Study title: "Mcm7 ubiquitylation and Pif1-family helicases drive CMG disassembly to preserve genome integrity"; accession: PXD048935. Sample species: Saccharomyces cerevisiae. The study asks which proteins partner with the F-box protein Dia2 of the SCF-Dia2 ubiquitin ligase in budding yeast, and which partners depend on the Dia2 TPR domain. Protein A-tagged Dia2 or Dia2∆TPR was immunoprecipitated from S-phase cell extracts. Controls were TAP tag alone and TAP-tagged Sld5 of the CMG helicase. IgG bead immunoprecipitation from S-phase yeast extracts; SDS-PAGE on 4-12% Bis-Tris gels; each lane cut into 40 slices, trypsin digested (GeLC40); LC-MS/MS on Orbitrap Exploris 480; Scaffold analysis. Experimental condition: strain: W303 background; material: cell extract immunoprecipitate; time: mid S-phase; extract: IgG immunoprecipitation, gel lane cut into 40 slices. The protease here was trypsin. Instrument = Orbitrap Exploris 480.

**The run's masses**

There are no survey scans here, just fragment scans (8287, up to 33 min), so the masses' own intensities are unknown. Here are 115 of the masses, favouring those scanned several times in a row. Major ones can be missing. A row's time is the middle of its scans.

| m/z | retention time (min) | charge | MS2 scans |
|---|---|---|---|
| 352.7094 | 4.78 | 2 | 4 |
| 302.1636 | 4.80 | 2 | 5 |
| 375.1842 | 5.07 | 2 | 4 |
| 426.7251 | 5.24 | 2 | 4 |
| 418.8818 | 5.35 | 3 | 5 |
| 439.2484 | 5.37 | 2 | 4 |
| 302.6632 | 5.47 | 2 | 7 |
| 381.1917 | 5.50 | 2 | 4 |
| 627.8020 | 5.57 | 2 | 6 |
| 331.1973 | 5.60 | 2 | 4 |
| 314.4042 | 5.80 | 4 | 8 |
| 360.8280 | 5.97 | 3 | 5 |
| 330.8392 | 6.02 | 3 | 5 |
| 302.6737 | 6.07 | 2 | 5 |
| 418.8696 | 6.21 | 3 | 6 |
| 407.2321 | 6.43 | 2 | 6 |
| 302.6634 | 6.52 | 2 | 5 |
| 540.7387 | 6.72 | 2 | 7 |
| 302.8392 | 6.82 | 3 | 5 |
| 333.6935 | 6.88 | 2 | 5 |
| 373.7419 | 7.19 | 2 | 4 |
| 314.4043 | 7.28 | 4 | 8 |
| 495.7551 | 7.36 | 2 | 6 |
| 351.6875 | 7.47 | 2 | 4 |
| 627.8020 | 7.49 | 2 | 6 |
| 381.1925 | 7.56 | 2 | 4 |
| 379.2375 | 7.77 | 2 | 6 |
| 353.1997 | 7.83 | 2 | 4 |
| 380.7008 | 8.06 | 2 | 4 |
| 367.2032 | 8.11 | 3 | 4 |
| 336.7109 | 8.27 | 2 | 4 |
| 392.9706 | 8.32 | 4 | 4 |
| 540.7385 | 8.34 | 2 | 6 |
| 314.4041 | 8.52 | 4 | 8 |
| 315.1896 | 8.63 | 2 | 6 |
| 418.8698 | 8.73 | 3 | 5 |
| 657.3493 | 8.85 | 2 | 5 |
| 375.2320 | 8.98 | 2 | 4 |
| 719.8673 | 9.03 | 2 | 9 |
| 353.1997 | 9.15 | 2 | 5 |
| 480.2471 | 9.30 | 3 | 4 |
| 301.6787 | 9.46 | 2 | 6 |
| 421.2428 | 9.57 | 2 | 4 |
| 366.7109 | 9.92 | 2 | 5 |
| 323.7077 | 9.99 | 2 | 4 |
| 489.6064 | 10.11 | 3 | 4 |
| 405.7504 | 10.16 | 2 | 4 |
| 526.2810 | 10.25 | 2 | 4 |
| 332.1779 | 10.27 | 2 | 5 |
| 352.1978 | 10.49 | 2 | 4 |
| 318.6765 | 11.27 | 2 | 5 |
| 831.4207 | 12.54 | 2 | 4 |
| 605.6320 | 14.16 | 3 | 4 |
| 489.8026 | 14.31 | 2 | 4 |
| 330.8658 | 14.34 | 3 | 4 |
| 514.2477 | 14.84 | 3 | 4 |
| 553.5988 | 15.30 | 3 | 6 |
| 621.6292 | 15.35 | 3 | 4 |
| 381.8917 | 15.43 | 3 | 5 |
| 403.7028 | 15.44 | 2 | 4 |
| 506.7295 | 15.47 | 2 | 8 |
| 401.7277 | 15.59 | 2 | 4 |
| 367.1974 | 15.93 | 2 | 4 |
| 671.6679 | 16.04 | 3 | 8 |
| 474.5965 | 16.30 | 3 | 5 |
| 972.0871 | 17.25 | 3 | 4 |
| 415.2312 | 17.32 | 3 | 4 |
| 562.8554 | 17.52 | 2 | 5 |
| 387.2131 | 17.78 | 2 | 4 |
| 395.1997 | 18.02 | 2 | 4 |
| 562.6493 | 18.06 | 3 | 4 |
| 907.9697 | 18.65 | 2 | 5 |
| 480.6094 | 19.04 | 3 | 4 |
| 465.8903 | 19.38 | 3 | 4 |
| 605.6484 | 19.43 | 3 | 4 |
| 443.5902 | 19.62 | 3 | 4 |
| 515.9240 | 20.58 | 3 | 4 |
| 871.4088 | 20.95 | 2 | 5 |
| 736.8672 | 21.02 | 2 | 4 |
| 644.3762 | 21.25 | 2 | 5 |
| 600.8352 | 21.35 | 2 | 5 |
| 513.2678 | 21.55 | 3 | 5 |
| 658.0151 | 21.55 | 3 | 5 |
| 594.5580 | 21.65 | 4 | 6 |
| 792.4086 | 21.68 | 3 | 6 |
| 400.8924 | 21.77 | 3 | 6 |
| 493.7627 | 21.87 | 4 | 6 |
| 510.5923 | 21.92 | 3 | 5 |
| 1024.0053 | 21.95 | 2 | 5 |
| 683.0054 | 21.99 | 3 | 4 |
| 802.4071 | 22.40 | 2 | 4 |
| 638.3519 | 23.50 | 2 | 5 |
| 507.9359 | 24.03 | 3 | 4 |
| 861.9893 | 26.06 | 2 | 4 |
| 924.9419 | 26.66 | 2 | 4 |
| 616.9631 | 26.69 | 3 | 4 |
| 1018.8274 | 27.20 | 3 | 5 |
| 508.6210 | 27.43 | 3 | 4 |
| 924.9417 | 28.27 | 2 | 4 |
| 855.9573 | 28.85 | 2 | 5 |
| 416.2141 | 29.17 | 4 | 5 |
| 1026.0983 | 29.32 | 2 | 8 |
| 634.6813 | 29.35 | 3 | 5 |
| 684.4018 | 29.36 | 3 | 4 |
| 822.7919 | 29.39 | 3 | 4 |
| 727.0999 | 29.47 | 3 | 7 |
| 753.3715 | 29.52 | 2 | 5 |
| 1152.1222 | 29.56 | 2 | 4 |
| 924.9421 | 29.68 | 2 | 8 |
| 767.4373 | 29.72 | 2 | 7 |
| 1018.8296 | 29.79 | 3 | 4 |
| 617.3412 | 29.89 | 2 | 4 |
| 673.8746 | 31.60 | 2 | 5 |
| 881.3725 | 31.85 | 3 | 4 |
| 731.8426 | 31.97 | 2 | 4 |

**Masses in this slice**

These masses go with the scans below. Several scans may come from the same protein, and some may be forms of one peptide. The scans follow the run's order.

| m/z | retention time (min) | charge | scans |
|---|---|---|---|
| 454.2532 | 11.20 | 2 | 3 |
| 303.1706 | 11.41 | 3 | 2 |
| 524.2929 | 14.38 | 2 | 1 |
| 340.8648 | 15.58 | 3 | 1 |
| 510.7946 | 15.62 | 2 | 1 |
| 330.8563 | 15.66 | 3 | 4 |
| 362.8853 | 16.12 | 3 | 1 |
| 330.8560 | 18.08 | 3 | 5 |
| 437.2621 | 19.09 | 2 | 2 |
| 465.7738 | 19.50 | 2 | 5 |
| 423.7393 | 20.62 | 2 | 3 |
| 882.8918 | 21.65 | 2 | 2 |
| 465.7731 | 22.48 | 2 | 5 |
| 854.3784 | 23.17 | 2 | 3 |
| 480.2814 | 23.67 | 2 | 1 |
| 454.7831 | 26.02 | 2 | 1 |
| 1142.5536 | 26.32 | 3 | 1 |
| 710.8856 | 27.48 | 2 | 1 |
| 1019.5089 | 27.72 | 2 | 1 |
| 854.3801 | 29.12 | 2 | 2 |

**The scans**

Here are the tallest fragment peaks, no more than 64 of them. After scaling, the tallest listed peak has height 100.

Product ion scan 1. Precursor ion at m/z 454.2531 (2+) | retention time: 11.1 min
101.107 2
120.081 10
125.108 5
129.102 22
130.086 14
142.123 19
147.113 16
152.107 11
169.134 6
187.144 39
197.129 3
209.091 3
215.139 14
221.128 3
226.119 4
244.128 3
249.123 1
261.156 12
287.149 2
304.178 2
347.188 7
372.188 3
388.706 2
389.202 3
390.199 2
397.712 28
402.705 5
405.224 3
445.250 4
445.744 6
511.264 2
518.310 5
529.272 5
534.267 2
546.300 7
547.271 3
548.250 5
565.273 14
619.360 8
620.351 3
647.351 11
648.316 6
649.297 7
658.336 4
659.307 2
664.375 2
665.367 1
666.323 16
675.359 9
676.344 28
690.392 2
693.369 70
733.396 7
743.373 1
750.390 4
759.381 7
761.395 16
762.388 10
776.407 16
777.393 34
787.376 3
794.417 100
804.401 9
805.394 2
Assigned peaks: 147.11 = y1 | 261.16 = y2 | 390.20 = y3 | 546.30 = y4 | 693.37 = y5 | 347.19 = y5^2 | 794.42 = y6 | 397.71 = y6^2 | 215.14 = b2 | 518.31 = b4 | 647.35 = b5 | 761.40 = b6 | 129.10 = y1-H2O | 130.09 = y1-NH3 | 244.13 = y2-NH3 | 372.19 = y3-H2O | 529.27 = y4-NH3 | 675.36 = y5-H2O | 676.34 = y5-NH3 | 776.41 = y6-H2O | 777.39 = y6-NH3 | 388.71 = y6-H2O^2 | 389.20 = y6-NH3^2 | 197.13 = b2-H2O | 187.14 = a2 | 619.36 = a5 | 733.40 = a6 | 445.25 = parent-H2O^2 | 445.74 = parent-NH3^2 | 221.13 = TF-CO internal | 249.12 = TF internal | 304.18 = FR internal | 405.22 = TFR internal | 534.27 = TFRE internal | 101.11 = imm(K) | 120.08 = imm(F)
Putative peptide: LTFRENK 0.99

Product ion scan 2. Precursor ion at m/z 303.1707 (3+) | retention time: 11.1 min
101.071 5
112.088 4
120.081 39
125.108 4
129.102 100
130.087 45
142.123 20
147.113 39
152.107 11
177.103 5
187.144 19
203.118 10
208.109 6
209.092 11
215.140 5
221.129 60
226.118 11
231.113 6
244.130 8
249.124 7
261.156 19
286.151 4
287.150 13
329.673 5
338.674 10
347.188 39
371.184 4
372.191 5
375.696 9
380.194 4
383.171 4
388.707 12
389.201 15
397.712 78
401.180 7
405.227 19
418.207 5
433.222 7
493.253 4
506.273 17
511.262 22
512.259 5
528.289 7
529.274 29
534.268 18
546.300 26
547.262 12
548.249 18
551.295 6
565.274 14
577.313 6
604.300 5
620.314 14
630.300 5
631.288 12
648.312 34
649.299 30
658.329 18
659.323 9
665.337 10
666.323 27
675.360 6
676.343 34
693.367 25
Same neutral mass as scan 1, in a different charge state and at about the same time. Recurring here: that scan's b2, y1, y2, y4, y5, y5^2 and y6^2.
Assigned peaks: 147.11 = y1 | 261.16 = y2 | 546.30 = y4 | 693.37 = y5 | 347.19 = y5^2 | 397.71 = y6^2 | 215.14 = b2 | 129.10 = y1-H2O | 130.09 = y1-NH3 | 244.13 = y2-NH3 | 372.19 = y3-H2O | 528.29 = y4-H2O | 529.27 = y4-NH3 | 675.36 = y5-H2O | 676.34 = y5-NH3 | 338.67 = y5-NH3^2 | 388.71 = y6-H2O^2 | 389.20 = y6-NH3^2 | 187.14 = a2 | 221.13 = TF-CO internal | 231.11 = TF-H2O internal | 249.12 = TF internal | 286.15 = RE internal | 405.23 = TFR internal | 433.22 = FRE internal | 534.27 = TFRE internal | 547.26 = FREN internal | 112.09 = imm(R-NH3) | 120.08 = imm(F)
Putative peptide: LTFRENK 0.99

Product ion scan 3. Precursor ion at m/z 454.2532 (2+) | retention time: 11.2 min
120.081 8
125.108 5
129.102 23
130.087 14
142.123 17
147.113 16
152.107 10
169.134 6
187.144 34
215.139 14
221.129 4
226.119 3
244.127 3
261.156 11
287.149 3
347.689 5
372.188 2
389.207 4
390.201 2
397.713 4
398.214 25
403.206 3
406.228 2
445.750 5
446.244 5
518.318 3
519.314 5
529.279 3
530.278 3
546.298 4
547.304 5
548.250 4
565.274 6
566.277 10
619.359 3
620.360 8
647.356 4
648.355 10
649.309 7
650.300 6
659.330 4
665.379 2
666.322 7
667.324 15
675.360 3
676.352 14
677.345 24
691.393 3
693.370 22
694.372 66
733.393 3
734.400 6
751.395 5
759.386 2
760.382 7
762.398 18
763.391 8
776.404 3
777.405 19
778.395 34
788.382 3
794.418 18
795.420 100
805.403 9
Same precursor as scan 1 and at about the same time. Recurring here: that scan's b5, y1, y2, y3, y4, y5, y6 and y6^2.
Assigned peaks: 147.11 = y1 | 261.16 = y2 | 390.20 = y3 | 546.30 = y4 | 693.37 = y5 | 794.42 = y6 | 397.71 = y6^2 | 215.14 = b2 | 518.32 = b4 | 647.36 = b5 | 129.10 = y1-H2O | 130.09 = y1-NH3 | 244.13 = y2-NH3 | 372.19 = y3-H2O | 529.28 = y4-NH3 | 675.36 = y5-H2O | 676.35 = y5-NH3 | 776.40 = y6-H2O | 187.14 = a2 | 619.36 = a5 | 120.08 = imm(F)
Putative peptide: LTFRENK 0.99

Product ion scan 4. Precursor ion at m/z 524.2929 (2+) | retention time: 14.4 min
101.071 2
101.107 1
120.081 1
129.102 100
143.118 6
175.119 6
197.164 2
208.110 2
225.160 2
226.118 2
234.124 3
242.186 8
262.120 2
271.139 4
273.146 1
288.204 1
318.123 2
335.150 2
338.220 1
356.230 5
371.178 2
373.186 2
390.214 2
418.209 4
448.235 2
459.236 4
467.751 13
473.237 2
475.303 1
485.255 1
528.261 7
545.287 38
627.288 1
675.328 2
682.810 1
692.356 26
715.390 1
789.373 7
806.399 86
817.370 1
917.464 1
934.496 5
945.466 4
Assigned peaks: 175.12 = y1 | 335.15 = y2 | 448.24 = y3 | 545.29 = y4 | 273.15 = y4^2 | 692.36 = y5 | 806.40 = y6 | 934.50 = y7 | 467.75 = y7^2 | 242.19 = b2 | 356.23 = b3 | 318.12 = y2-NH3 | 528.26 = y4-NH3 | 675.33 = y5-NH3 | 789.37 = y6-NH3 | 917.46 = y7-NH3 | 459.24 = y7-NH3^2 | 225.16 = b2-NH3 | 338.22 = b3-H2O | 234.12 = NF-CO internal | 262.12 = NF internal | 371.18 = PLC[+57.0215] internal | 390.21 = KNF internal | 101.11 = imm(K) | 120.08 = imm(F)
Putative peptide: IKNFPLC[+57.0215]R 0.99

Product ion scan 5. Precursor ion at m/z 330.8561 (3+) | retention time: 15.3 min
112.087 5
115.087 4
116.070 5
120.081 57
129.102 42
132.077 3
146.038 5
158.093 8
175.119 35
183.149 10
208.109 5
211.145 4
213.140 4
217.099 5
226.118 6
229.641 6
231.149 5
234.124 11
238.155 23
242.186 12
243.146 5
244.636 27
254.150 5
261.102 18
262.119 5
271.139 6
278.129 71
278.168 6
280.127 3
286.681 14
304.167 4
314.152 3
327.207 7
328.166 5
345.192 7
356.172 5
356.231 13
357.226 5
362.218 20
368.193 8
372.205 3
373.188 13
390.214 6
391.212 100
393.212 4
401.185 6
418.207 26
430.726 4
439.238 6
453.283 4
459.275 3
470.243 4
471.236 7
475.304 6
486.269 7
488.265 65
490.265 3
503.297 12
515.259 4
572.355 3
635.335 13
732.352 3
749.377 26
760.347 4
Relative to scan 4, the neutral mass is about 57.02 Da lighter. Recurring here: scan 4's b2, b3 and y1. Moved by the same mass, divided by the ion's charge: scan 4's y2 to 278.13, y3 to 391.21, y4 to 488.27, y4^2 to 244.64, y5 to 635.34.
Assigned peaks: 175.12 = y1 | 278.13 = y2 | 391.21 = y3 | 488.27 = y4 | 244.64 = y4^2 | 635.34 = y5 | 749.38 = y6 | 439.24 = y7^2 | 242.19 = b2 | 356.23 = b3 | 503.30 = b4 | 158.09 = y1-NH3 | 261.10 = y2-NH3 | 471.24 = y4-NH3 | 732.35 = y6-NH3 | 430.73 = y7-NH3^2 | 486.27 = b4-NH3 | 243.15 = b4-H2O^2 | 475.30 = a4 | 183.15 = PL-CO internal | 211.15 = PL internal | 217.10 = LC internal | 234.12 = NF-CO internal | 262.12 = NF internal | 314.15 = PLC internal | 390.21 = KNF internal | 112.09 = imm(R-NH3) | 120.08 = imm(F)
Putative peptide: IKNFPLCR 0.99

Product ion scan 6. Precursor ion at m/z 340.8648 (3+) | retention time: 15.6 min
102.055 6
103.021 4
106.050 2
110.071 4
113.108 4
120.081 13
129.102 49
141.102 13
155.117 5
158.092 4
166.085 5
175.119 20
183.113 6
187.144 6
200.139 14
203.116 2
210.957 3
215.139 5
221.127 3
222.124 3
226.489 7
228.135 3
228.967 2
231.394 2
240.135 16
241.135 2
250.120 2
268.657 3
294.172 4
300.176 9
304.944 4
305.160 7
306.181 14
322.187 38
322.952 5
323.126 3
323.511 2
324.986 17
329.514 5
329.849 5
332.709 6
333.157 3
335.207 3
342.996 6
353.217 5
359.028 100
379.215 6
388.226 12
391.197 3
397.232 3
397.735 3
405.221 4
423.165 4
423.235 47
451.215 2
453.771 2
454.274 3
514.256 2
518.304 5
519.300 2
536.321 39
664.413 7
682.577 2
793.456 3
Assigned peaks: 175.12 = y1 | 322.19 = y2 | 423.24 = y3 | 536.32 = y4 | 664.41 = y5 | 332.71 = y5^2 | 793.46 = y6 | 397.23 = y6^2 | 453.77 = y7^2 | 228.14 = b2 | 158.09 = y1-NH3 | 305.16 = y2-NH3 | 405.22 = y3-H2O | 203.12 = y3-H2O^2 | 518.30 = y4-H2O | 519.30 = y4-NH3 | 388.23 = y6-H2O^2 | 200.14 = a2 | 102.06 = imm(E) | 120.08 = imm(F)
Putative peptide: NLEKLTFR 0.99

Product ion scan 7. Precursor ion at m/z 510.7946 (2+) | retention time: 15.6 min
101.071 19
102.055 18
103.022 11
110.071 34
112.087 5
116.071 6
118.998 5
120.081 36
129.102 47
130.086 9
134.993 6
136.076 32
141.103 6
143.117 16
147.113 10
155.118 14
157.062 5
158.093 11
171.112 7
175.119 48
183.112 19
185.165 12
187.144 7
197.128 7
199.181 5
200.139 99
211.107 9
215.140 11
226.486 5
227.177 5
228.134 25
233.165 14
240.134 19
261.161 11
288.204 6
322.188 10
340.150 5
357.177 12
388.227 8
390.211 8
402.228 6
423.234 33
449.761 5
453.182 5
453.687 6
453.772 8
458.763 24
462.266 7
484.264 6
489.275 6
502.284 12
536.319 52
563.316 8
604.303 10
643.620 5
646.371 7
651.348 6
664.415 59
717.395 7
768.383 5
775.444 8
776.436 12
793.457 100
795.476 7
The same neutral mass as scan 6, in a different charge state and at about the same time. The peaks in common include scan 6's b2, y1, y2, y3, y4, y5, y6 and y7^2.
Assigned peaks: 175.12 = y1 | 322.19 = y2 | 423.23 = y3 | 536.32 = y4 | 664.42 = y5 | 793.46 = y6 | 453.77 = y7^2 | 228.13 = b2 | 357.18 = b3 | 158.09 = y1-NH3 | 775.44 = y6-H2O | 776.44 = y6-NH3 | 388.23 = y6-H2O^2 | 211.11 = b2-NH3 | 340.15 = b3-NH3 | 200.14 = a2 | 502.28 = parent-NH3^2 | 187.14 = LT-CO internal | 197.13 = LT-H2O internal | 215.14 = LT internal | 102.06 = imm(E) | 112.09 = imm(R-NH3) | 120.08 = imm(F)
Putative peptide: NLEKLTFR 0.99

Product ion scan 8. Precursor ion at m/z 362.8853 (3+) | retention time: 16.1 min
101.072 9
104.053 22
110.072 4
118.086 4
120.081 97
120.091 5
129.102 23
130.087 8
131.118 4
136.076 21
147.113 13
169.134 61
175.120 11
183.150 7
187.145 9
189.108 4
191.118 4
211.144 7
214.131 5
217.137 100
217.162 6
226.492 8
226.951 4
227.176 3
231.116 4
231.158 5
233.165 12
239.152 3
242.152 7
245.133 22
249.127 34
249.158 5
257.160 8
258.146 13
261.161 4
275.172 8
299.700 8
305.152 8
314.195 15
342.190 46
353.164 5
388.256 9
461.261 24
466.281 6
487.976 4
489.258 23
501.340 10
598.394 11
Assigned peaks: 147.11 = y1 | 275.17 = y2 | 388.26 = y3 | 501.34 = y4 | 598.39 = y5 | 299.70 = y5^2 | 249.16 = y6^3 | 214.13 = b2 | 342.19 = b3 | 489.26 = b4 | 245.13 = b4^2 | 129.10 = y1-H2O | 130.09 = y1-NH3 | 257.16 = y2-H2O | 258.15 = y2-NH3 | 314.20 = a3 | 461.26 = a4 | 101.07 = imm(Q) | 120.08 = imm(F)
Putative peptide: RGQFPLLQK 0.99

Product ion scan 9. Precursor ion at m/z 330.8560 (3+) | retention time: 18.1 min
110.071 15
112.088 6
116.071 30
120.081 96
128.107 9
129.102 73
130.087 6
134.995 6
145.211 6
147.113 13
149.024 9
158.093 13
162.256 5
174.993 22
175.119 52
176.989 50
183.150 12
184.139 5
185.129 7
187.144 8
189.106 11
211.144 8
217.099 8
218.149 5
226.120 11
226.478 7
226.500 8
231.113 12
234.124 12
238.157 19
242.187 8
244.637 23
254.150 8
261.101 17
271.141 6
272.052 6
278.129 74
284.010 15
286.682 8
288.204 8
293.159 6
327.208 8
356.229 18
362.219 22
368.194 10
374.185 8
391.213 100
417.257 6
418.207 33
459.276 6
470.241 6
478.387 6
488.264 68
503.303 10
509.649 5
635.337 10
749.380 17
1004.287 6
The same precursor as scan 5, but 3 min later. Recurring here: scan 5's b4, y1, y2, y3, y4, y4^2, y5 and y6.
Assigned peaks: 175.12 = y1 | 278.13 = y2 | 391.21 = y3 | 488.26 = y4 | 244.64 = y4^2 | 635.34 = y5 | 749.38 = y6 | 242.19 = b2 | 356.23 = b3 | 503.30 = b4 | 158.09 = y1-NH3 | 261.10 = y2-NH3 | 374.19 = y3-NH3 | 183.15 = PL-CO internal | 189.11 = LC-CO internal | 211.14 = PL internal | 217.10 = LC internal | 112.09 = imm(R-NH3) | 120.08 = imm(F)
Putative peptide: IKNFPLCR 0.98

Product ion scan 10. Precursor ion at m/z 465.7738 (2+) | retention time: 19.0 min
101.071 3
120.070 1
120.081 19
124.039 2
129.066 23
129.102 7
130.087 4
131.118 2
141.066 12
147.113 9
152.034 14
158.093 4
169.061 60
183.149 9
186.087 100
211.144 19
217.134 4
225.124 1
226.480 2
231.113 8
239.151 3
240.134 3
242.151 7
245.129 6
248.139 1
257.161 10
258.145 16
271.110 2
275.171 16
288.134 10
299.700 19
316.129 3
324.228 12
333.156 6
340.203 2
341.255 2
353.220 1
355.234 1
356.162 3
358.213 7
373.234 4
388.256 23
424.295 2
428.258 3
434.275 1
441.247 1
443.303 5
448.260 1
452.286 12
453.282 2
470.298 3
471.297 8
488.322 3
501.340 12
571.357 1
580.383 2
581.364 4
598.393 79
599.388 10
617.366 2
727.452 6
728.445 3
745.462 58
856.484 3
Against scan 8, this peptide measures about 156.10 Da lighter. Recurring here: scan 8's y1, y2, y3, y4, y5 and y5^2. Shifted by that mass: that scan's b3 to 186.09 (b2 here), b4 to 333.16 (b3 here).
Assigned peaks: 147.11 = y1 | 275.17 = y2 | 388.26 = y3 | 501.34 = y4 | 598.39 = y5 | 299.70 = y5^2 | 745.46 = y6 | 373.23 = y6^2 | 186.09 = b2 | 333.16 = b3 | 129.10 = y1-H2O | 130.09 = y1-NH3 | 257.16 = y2-H2O | 258.15 = y2-NH3 | 581.36 = y5-NH3 | 169.06 = b2-NH3 | 316.13 = b3-NH3 | 158.09 = a2 | 183.15 = PL-CO internal | 211.14 = PL internal | 217.13 = FP-CO internal | 242.15 = LQ internal | 245.13 = FP internal | 324.23 = PLL internal | 355.23 = LLQ internal | 358.21 = FPL internal | 452.29 = PLLQ internal | 471.30 = FPLL internal | 101.07 = imm(Q) | 120.08 = imm(F)
Putative peptide: GQFPLLQK 0.99

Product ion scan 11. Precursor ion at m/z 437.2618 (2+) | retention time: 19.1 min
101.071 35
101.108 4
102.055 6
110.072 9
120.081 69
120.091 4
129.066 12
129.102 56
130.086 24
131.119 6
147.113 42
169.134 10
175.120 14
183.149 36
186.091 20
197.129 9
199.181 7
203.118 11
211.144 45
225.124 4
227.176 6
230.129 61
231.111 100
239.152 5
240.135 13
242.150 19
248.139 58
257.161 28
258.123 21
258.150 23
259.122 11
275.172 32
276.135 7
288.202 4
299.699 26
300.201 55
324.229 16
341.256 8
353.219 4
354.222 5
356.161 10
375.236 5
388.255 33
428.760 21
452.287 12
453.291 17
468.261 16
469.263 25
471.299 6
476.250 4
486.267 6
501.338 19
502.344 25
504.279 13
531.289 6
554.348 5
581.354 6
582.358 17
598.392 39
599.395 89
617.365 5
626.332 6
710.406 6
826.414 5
Relative to scan 10, this peptide measures about 57.02 Da lighter. The peaks in common include scan 10's y1, y2, y3, y4, y5 and y5^2. Moved by the same mass: scan 10's b3 to 276.14 (b2 here).
Assigned peaks: 147.11 = y1 | 275.17 = y2 | 388.26 = y3 | 501.34 = y4 | 598.39 = y5 | 299.70 = y5^2 | 276.14 = b2 | 486.27 = b4 | 129.10 = y1-H2O | 130.09 = y1-NH3 | 257.16 = y2-H2O | 258.12 = b2-H2O | 356.16 = b3-NH3 | 468.26 = b4-H2O | 101.07 = a1 | 248.14 = a2 | 324.23 = PLL internal | 452.29 = PLLQ internal | 471.30 = FPLL internal | 101.11 = imm(K) | 120.08 = imm(F)
Putative peptide: QFPLLQK 0.99

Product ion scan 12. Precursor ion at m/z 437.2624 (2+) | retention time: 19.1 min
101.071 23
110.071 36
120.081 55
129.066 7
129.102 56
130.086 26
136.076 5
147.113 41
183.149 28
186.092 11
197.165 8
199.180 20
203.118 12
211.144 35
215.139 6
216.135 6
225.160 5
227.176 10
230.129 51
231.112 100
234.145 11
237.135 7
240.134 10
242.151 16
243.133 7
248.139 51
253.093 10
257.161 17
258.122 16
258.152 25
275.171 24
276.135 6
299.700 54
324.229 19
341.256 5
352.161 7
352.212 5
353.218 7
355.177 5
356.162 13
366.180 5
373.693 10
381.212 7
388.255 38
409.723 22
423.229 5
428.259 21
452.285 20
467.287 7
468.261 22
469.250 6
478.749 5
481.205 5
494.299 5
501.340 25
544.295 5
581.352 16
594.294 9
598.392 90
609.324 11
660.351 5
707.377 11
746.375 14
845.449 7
Same precursor as scan 11 and at about the same time. Shared peaks include that scan's b2, y1, y2, y3, y4, y5 and y5^2.
Assigned peaks: 147.11 = y1 | 275.17 = y2 | 388.26 = y3 | 501.34 = y4 | 598.39 = y5 | 299.70 = y5^2 | 276.14 = b2 | 129.10 = y1-H2O | 130.09 = y1-NH3 | 257.16 = y2-H2O | 258.12 = b2-H2O | 355.18 = b3-H2O | 356.16 = b3-NH3 | 468.26 = b4-H2O | 101.07 = a1 | 248.14 = a2 | 428.26 = parent-H2O^2 | 183.15 = PL-CO internal | 199.18 = LL-CO internal | 211.14 = PL internal | 227.18 = LL internal | 242.15 = LQ internal | 324.23 = PLL internal | 452.29 = PLLQ internal | 120.08 = imm(F)
Putative peptide: QFPLLQK 0.99

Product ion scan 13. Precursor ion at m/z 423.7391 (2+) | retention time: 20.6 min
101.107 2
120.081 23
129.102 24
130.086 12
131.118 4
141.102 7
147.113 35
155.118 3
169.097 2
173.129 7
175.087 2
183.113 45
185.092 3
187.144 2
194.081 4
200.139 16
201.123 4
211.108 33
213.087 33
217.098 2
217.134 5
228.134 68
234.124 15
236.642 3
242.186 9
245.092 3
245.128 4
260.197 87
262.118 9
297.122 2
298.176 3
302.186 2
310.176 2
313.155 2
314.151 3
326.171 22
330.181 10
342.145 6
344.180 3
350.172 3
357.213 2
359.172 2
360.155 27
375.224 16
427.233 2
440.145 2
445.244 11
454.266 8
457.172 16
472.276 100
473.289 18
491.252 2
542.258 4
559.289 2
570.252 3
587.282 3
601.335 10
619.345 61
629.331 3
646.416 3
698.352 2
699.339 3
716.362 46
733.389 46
Assigned peaks: 147.11 = y1 | 260.20 = y2 | 375.22 = y3 | 472.28 = y4 | 236.64 = y4^2 | 619.35 = y5 | 310.18 = y5^2 | 733.39 = y6 | 228.13 = b2 | 587.28 = b5 | 129.10 = y1-H2O | 130.09 = y1-NH3 | 242.19 = y2-H2O | 357.21 = y3-H2O | 454.27 = y4-H2O | 601.34 = y5-H2O | 716.36 = y6-NH3 | 211.11 = b2-NH3 | 570.25 = b5-NH3 | 200.14 = a2 | 559.29 = a5 | 185.09 = PD-CO internal | 213.09 = PD internal | 217.13 = FP-CO internal | 234.12 = NF-CO internal | 245.13 = FP internal | 262.12 = NF internal | 326.17 = PDL internal | 359.17 = NFP internal | 360.16 = FPD internal | 101.11 = imm(K) | 120.08 = imm(F)
Putative peptide: LNFPDLK 0.99

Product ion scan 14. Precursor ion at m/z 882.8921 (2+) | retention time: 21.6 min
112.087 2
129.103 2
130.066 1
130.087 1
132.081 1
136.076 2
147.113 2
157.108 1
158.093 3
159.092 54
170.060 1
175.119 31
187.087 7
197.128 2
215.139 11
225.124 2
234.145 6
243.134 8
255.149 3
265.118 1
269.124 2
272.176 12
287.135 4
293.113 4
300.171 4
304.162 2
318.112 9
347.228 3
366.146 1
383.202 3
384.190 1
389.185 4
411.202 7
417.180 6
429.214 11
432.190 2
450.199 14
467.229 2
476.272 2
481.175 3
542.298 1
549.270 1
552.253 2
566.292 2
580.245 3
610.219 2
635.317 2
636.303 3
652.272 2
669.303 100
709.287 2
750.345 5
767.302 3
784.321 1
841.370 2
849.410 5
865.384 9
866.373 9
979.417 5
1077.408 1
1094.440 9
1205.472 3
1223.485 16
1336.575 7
Assigned peaks: 147.11 = y1 | 234.15 = y2 | 347.23 = y3 | 476.27 = y4 | 636.30 = y5 | 750.35 = y6 | 979.42 = y8 | 1094.44 = y9 | 1223.49 = y10 | 1336.58 = y11 | 243.13 = b2 | 429.21 = b3 | 542.30 = b4 | 129.10 = y1-H2O | 130.09 = y1-NH3 | 1077.41 = y9-NH3 | 1205.47 = y10-H2O | 225.12 = b2-H2O | 411.20 = b3-H2O | 215.14 = a2 | 159.09 = imm(W)
Putative peptide: ELWIEDNDNC[+57.0215]ELSK 0.99

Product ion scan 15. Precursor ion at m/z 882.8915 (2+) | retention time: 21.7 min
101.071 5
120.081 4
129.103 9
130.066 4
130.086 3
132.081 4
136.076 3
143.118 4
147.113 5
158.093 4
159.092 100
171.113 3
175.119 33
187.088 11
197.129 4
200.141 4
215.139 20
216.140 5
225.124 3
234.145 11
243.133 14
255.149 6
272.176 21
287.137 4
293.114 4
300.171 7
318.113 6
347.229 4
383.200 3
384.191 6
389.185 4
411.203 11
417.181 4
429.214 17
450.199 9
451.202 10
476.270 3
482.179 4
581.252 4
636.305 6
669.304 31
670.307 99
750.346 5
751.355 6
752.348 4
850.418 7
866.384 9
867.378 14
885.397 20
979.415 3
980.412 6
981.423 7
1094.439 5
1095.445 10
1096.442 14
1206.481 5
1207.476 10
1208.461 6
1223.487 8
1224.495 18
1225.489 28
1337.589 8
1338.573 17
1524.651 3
The same precursor as scan 14 and at about the same time. The peaks in common include that scan's y2, y3, y4, y5, y6, y8, y9 and y10.
Assigned peaks: 147.11 = y1 | 234.15 = y2 | 347.23 = y3 | 476.27 = y4 | 636.31 = y5 | 750.35 = y6 | 979.42 = y8 | 1094.44 = y9 | 1223.49 = y10 | 243.13 = b2 | 429.21 = b3 | 129.10 = y1-H2O | 130.09 = y1-NH3 | 225.12 = b2-H2O | 411.20 = b3-H2O | 215.14 = a2 | 159.09 = imm(W) | 216.14 = a2 iso1
Putative peptide: ELWIEDNDNC[+57.0215]ELSK 0.99

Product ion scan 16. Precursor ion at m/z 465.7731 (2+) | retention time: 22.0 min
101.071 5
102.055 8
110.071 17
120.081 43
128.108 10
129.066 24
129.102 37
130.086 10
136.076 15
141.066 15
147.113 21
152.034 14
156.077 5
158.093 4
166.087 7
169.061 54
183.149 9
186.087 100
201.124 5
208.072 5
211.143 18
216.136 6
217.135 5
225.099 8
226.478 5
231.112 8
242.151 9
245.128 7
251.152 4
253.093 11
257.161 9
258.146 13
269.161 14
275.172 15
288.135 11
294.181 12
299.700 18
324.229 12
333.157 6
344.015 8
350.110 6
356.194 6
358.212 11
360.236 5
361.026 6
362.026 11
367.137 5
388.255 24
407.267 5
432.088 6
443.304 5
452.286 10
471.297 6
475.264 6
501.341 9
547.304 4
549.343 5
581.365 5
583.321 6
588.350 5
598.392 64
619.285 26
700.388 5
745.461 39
Same precursor as scan 10, but 3 min later. Recurring here: that scan's b3, y1, y2, y3, y4, y5, y5^2 and y6.
Assigned peaks: 147.11 = y1 | 275.17 = y2 | 388.26 = y3 | 501.34 = y4 | 598.39 = y5 | 299.70 = y5^2 | 745.46 = y6 | 186.09 = b2 | 333.16 = b3 | 129.10 = y1-H2O | 130.09 = y1-NH3 | 257.16 = y2-H2O | 258.15 = y2-NH3 | 581.37 = y5-NH3 | 169.06 = b2-NH3 | 158.09 = a2 | 183.15 = PL-CO internal | 211.14 = PL internal | 217.14 = FP-CO internal | 242.15 = LQ internal | 245.13 = FP internal | 324.23 = PLL internal | 358.21 = FPL internal | 452.29 = PLLQ internal | 471.30 = FPLL internal | 101.07 = imm(Q) | 120.08 = imm(F)
Putative peptide: GQFPLLQK 0.99

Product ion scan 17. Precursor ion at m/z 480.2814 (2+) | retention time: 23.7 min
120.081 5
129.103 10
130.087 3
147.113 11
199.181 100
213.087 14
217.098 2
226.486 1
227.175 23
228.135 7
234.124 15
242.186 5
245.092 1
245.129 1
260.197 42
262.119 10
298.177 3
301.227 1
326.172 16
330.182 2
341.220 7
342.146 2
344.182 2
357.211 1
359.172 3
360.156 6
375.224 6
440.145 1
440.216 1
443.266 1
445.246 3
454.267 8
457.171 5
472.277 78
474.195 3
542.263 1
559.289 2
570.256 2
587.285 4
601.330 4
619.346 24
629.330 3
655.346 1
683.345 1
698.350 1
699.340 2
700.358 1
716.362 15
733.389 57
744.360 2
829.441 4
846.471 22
Relative to scan 13, the neutral mass is about 113.08 Da heavier. The peaks in common include scan 13's y1, y2, y3, y4, y5 and y6. Shifted by that mass: scan 13's b2 to 341.22 (b3 here).
Assigned peaks: 147.11 = y1 | 260.20 = y2 | 375.22 = y3 | 472.28 = y4 | 619.35 = y5 | 733.39 = y6 | 846.47 = y7 | 227.18 = b2 | 341.22 = b3 | 129.10 = y1-H2O | 130.09 = y1-NH3 | 242.19 = y2-H2O | 357.21 = y3-H2O | 454.27 = y4-H2O | 601.33 = y5-H2O | 716.36 = y6-NH3 | 829.44 = y7-NH3 | 683.35 = b6-NH3 | 199.18 = a2 | 213.09 = PD internal | 228.14 = LN internal | 234.12 = NF-CO internal | 245.13 = FP internal | 262.12 = NF internal | 326.17 = PDL internal | 359.17 = NFP internal | 360.16 = FPD internal | 474.20 = NFPD internal | 120.08 = imm(F)
Putative peptide: LLNFPDLK 0.99

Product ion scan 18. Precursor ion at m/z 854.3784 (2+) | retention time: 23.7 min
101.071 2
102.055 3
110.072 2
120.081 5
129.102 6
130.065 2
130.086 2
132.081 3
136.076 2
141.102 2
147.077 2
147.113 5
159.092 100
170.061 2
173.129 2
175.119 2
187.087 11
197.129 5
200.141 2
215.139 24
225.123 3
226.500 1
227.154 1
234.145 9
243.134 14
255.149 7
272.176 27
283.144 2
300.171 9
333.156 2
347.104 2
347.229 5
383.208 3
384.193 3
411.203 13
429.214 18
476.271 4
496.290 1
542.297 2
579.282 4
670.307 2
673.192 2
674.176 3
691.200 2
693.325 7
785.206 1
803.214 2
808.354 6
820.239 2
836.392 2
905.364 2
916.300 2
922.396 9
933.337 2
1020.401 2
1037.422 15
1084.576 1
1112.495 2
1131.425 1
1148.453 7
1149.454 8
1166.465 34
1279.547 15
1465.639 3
Relative to scan 15, the neutral mass is about 57.03 Da lighter. Shared peaks include that scan's b2, b3, y1, y2, y3 and y4. Shifted by that mass: that scan's y5 to 579.28, y6 to 693.33, y8 to 922.40, y9 to 1037.42, y10 to 1166.47.
Assigned peaks: 147.11 = y1 | 234.15 = y2 | 347.23 = y3 | 476.27 = y4 | 579.28 = y5 | 693.33 = y6 | 808.35 = y7 | 922.40 = y8 | 1037.42 = y9 | 1166.47 = y10 | 1279.55 = y11 | 1465.64 = y12 | 243.13 = b2 | 429.21 = b3 | 542.30 = b4 | 129.10 = y1-H2O | 130.09 = y1-NH3 | 905.36 = y8-NH3 | 1020.40 = y9-NH3 | 1148.45 = y10-H2O | 225.12 = b2-H2O | 411.20 = b3-H2O | 102.06 = a1 | 215.14 = a2 | 272.18 = LW-CO internal | 300.17 = LW internal | 347.10 = NCE internal | 159.09 = imm(W) | 1149.45 = y10-H2O iso1
Putative peptide: ELWIEDNDNCELSK 0.99

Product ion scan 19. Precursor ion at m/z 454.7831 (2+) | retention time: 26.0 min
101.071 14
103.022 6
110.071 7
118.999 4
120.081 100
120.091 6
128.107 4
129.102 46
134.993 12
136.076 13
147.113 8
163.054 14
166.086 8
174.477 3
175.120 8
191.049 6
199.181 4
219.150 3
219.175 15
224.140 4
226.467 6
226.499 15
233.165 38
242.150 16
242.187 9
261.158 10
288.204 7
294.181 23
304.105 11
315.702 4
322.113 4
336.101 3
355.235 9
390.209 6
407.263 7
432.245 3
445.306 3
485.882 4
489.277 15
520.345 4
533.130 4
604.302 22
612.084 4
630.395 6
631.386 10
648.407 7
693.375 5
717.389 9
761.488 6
Assigned peaks: 166.09 = y1 | 294.18 = y2 | 407.26 = y3 | 520.35 = y4 | 648.41 = y5 | 761.49 = y6 | 261.16 = b2 | 631.39 = y5-NH3 | 233.17 = a2 | 355.24 = LQL internal | 101.07 = imm(Q) | 120.08 = imm(F)
Putative peptide: FLQLLKF 0.99

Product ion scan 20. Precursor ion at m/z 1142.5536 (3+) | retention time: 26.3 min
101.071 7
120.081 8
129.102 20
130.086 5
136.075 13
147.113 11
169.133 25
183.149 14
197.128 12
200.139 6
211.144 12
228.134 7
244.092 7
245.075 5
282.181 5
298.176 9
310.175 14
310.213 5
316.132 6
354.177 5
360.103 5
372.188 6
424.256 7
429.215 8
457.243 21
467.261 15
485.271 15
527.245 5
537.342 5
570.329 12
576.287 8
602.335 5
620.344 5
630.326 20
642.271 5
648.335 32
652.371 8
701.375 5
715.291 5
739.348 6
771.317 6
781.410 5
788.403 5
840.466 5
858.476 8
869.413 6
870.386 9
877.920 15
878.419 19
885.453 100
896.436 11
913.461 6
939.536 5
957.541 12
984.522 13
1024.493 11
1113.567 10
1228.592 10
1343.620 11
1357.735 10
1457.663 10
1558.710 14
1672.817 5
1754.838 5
Assigned peaks: 147.11 = y1 | 310.18 = y2 | 457.24 = y3 | 570.33 = y4 | 701.38 = y5 | 788.40 = y6 | 885.45 = y7 | 984.52 = y8 | 1113.57 = y9 | 1228.59 = y10 | 1343.62 = y11 | 1457.66 = y12 | 1558.71 = y13 | 1754.84 = y15 | 877.92 = y15^2 | 244.09 = b2 | 372.19 = b3 | 485.27 = b4 | 648.34 = b5 | 858.48 = b7 | 957.54 = b8 | 129.10 = y1-H2O | 130.09 = y1-NH3 | 869.41 = y15-NH3^2 | 354.18 = b3-H2O | 467.26 = b4-H2O | 630.33 = b5-H2O | 840.47 = b7-H2O | 939.54 = b8-H2O | 620.34 = a5 | 169.13 = PV-CO internal | 183.15 = PI-CO internal | 197.13 = PV internal | 200.14 = NL-CO internal | 211.14 = PI internal | 228.13 = NL internal | 245.08 = DE internal | 298.18 = PVT internal | 310.21 = PIV internal | 316.13 = PSM internal | 360.10 = DED internal | 424.26 = PIVN internal | 429.22 = PSML internal | 527.25 = PVTND internal | 537.34 = PIVNL internal | 576.29 = PSMLF internal | 642.27 = PVTNDD internal | 652.37 = PIVNLD internal | 739.35 = PSMLFY internal | 101.07 = imm(Q) | 120.08 = imm(F) | 136.08 = imm(Y) | 878.42 = y15^2 iso1
Putative peptide: ENKLYPIVNLDEDQPVTNDDEVPSMLFYK 0.99

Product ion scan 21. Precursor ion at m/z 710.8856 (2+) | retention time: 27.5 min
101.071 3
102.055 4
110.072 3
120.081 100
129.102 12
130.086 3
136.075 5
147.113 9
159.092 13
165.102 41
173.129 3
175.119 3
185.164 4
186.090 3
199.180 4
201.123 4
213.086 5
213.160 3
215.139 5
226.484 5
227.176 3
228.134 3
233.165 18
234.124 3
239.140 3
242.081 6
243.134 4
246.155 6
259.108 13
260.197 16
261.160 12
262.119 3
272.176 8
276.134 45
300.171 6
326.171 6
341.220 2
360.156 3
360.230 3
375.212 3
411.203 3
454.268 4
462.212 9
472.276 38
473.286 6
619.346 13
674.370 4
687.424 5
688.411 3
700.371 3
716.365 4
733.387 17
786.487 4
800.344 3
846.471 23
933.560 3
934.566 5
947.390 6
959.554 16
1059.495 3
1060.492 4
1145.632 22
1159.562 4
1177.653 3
Relative to scan 17, this peptide measures about 461.21 Da heavier. Shared peaks include that scan's y1, y2, y4, y5, y6 and y7.
Assigned peaks: 147.11 = y1 | 260.20 = y2 | 472.28 = y4 | 619.35 = y5 | 733.39 = y6 | 846.47 = y7 | 959.55 = y8 | 1145.63 = y9 | 276.13 = b2 | 462.21 = b3 | 129.10 = y1-H2O | 130.09 = y1-NH3 | 454.27 = y4-H2O | 716.37 = y6-NH3 | 259.11 = b2-NH3 | 199.18 = LL-CO internal | 213.09 = PD internal | 227.18 = LL internal | 228.13 = LN internal | 234.12 = NF-CO internal | 262.12 = NF internal | 272.18 = WL-CO internal | 300.17 = WL internal | 326.17 = PDL internal | 341.22 = LLN internal | 360.16 = FPD internal | 101.07 = imm(Q) | 120.08 = imm(F) | 159.09 = imm(W)
Putative peptide: FQWLLNFPDLK 0.99

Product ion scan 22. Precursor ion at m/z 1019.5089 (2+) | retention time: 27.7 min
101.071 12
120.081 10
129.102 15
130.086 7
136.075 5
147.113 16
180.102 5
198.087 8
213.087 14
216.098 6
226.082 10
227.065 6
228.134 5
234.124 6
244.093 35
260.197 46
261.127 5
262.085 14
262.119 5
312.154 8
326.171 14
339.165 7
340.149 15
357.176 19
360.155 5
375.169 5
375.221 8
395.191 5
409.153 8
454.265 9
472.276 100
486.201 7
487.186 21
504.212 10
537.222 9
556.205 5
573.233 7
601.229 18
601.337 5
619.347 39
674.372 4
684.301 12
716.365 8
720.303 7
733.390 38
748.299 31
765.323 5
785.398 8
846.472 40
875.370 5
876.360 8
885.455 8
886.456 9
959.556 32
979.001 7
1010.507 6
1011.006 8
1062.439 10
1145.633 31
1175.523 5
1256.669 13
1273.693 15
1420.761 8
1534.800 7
Against scan 21, the neutral mass is about 617.25 Da heavier. Shared peaks include that scan's y1, y2, y4, y5, y6, y7, y8 and y9.
Assigned peaks: 147.11 = y1 | 260.20 = y2 | 375.22 = y3 | 472.28 = y4 | 619.35 = y5 | 733.39 = y6 | 846.47 = y7 | 959.56 = y8 | 1145.63 = y9 | 1273.69 = y10 | 1420.76 = y11 | 1534.80 = y12 | 244.09 = b2 | 357.18 = b3 | 504.21 = b4 | 765.32 = b6 | 129.10 = y1-H2O | 130.09 = y1-NH3 | 454.27 = y4-H2O | 601.34 = y5-H2O | 716.37 = y6-NH3 | 1256.67 = y10-NH3 | 226.08 = b2-H2O | 227.07 = b2-NH3 | 339.17 = b3-H2O | 340.15 = b3-NH3 | 486.20 = b4-H2O | 487.19 = b4-NH3 | 601.23 = b5-NH3 | 748.30 = b6-NH3 | 875.37 = b7-H2O | 876.36 = b7-NH3 | 1062.44 = b8-NH3 | 1175.52 = b9-NH3 | 101.07 = a1 | 216.10 = a2 | 1010.51 = parent-H2O^2 | 213.09 = PD internal | 228.13 = LN internal | 234.12 = NF-CO internal | 261.13 = IM[+15.9949] internal | 262.09 = M[+15.9949]N internal | 262.12 = NF internal | 326.17 = PDL internal | 360.16 = FPD internal | 375.17 = IM[+15.9949]N internal | 409.15 = M[+15.9949]NF internal | 120.08 = imm(F) | 1011.01 = parent-H2O^2 iso1
Putative peptide: QDIM[+15.9949]NFQWLLNFPDLK 0.99

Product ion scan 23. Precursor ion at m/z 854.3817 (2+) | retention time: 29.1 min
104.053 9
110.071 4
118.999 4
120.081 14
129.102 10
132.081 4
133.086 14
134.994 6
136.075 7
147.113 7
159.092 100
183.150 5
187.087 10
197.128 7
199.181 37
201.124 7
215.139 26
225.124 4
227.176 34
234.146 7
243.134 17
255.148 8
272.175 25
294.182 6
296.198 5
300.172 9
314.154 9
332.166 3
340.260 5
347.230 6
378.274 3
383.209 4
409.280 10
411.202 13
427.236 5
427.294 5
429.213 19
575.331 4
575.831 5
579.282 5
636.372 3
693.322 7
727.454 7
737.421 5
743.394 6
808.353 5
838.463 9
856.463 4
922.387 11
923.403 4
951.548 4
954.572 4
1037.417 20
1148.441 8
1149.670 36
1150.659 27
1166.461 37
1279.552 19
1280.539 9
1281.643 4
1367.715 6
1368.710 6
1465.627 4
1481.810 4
The same precursor as scan 18, but 5 min later. The peaks in common include scan 18's y5, y6, y7, y8, y9, y10, y11 and y12.
Assigned peaks: 147.11 = y1 | 234.15 = y2 | 347.23 = y3 | 579.28 = y5 | 693.32 = y6 | 808.35 = y7 | 922.39 = y8 | 1037.42 = y9 | 1166.46 = y10 | 1279.55 = y11 | 1465.63 = y12 | 243.13 = b2 | 429.21 = b3 | 129.10 = y1-H2O | 1148.44 = y10-H2O | 225.12 = b2-H2O | 411.20 = b3-H2O | 215.14 = a2 | 201.12 = LS internal | 272.18 = LW-CO internal | 300.17 = LW internal | 159.09 = imm(W)
Putative peptide: ELWIEDNDNCELSK 0.99

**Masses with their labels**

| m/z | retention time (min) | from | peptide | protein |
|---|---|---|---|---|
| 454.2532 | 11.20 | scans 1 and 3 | LTFRENK | DIA2 |
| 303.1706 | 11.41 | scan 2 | LTFRENK | DIA2 |
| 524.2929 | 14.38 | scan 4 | IKNFPLC[+57.0215]R | DIA2 |
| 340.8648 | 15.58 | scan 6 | NLEKLTFR | DIA2 |
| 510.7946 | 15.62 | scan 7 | NLEKLTFR | DIA2 |
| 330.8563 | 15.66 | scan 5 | IKNFPLCR | DIA2 |
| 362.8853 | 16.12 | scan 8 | RGQFPLLQK | DIA2 |
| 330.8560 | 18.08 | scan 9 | IKNFPLCR | DIA2 |
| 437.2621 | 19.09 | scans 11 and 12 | QFPLLQK | DIA2 |
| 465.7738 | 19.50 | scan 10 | GQFPLLQK | DIA2 |
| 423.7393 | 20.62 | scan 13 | LNFPDLK | DIA2 |
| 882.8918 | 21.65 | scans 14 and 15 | ELWIEDNDNC[+57.0215]ELSK | DIA2 |
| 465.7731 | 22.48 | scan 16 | GQFPLLQK | DIA2 |
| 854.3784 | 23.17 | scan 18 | ELWIEDNDNCELSK | DIA2 |
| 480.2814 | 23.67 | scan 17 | LLNFPDLK | DIA2 |
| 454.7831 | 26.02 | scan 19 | FLQLLKF | DIA2 |
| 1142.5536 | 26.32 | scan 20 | ENKLYPIVNLDEDQPVTNDDEVPSMLFYK | DIA2 |
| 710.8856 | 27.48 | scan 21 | FQWLLNFPDLK | DIA2 |
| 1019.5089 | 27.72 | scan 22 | QDIM[+15.9949]NFQWLLNFPDLK | DIA2 |
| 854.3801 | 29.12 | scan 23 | ELWIEDNDNCELSK | DIA2 |

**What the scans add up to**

- Scans 1, 2, 3, 4, 5, 6, 7, 8, 9, 10, 11, 12, 13, 14, 15, 16, 17, 18, 19, 20, 21, 22 and 23: 13 peptides of Protein DIA2 (DIA2, Q08496). These scans cover residues 437-444, 448-456, 469-505 and 511-547 of its 732 residues.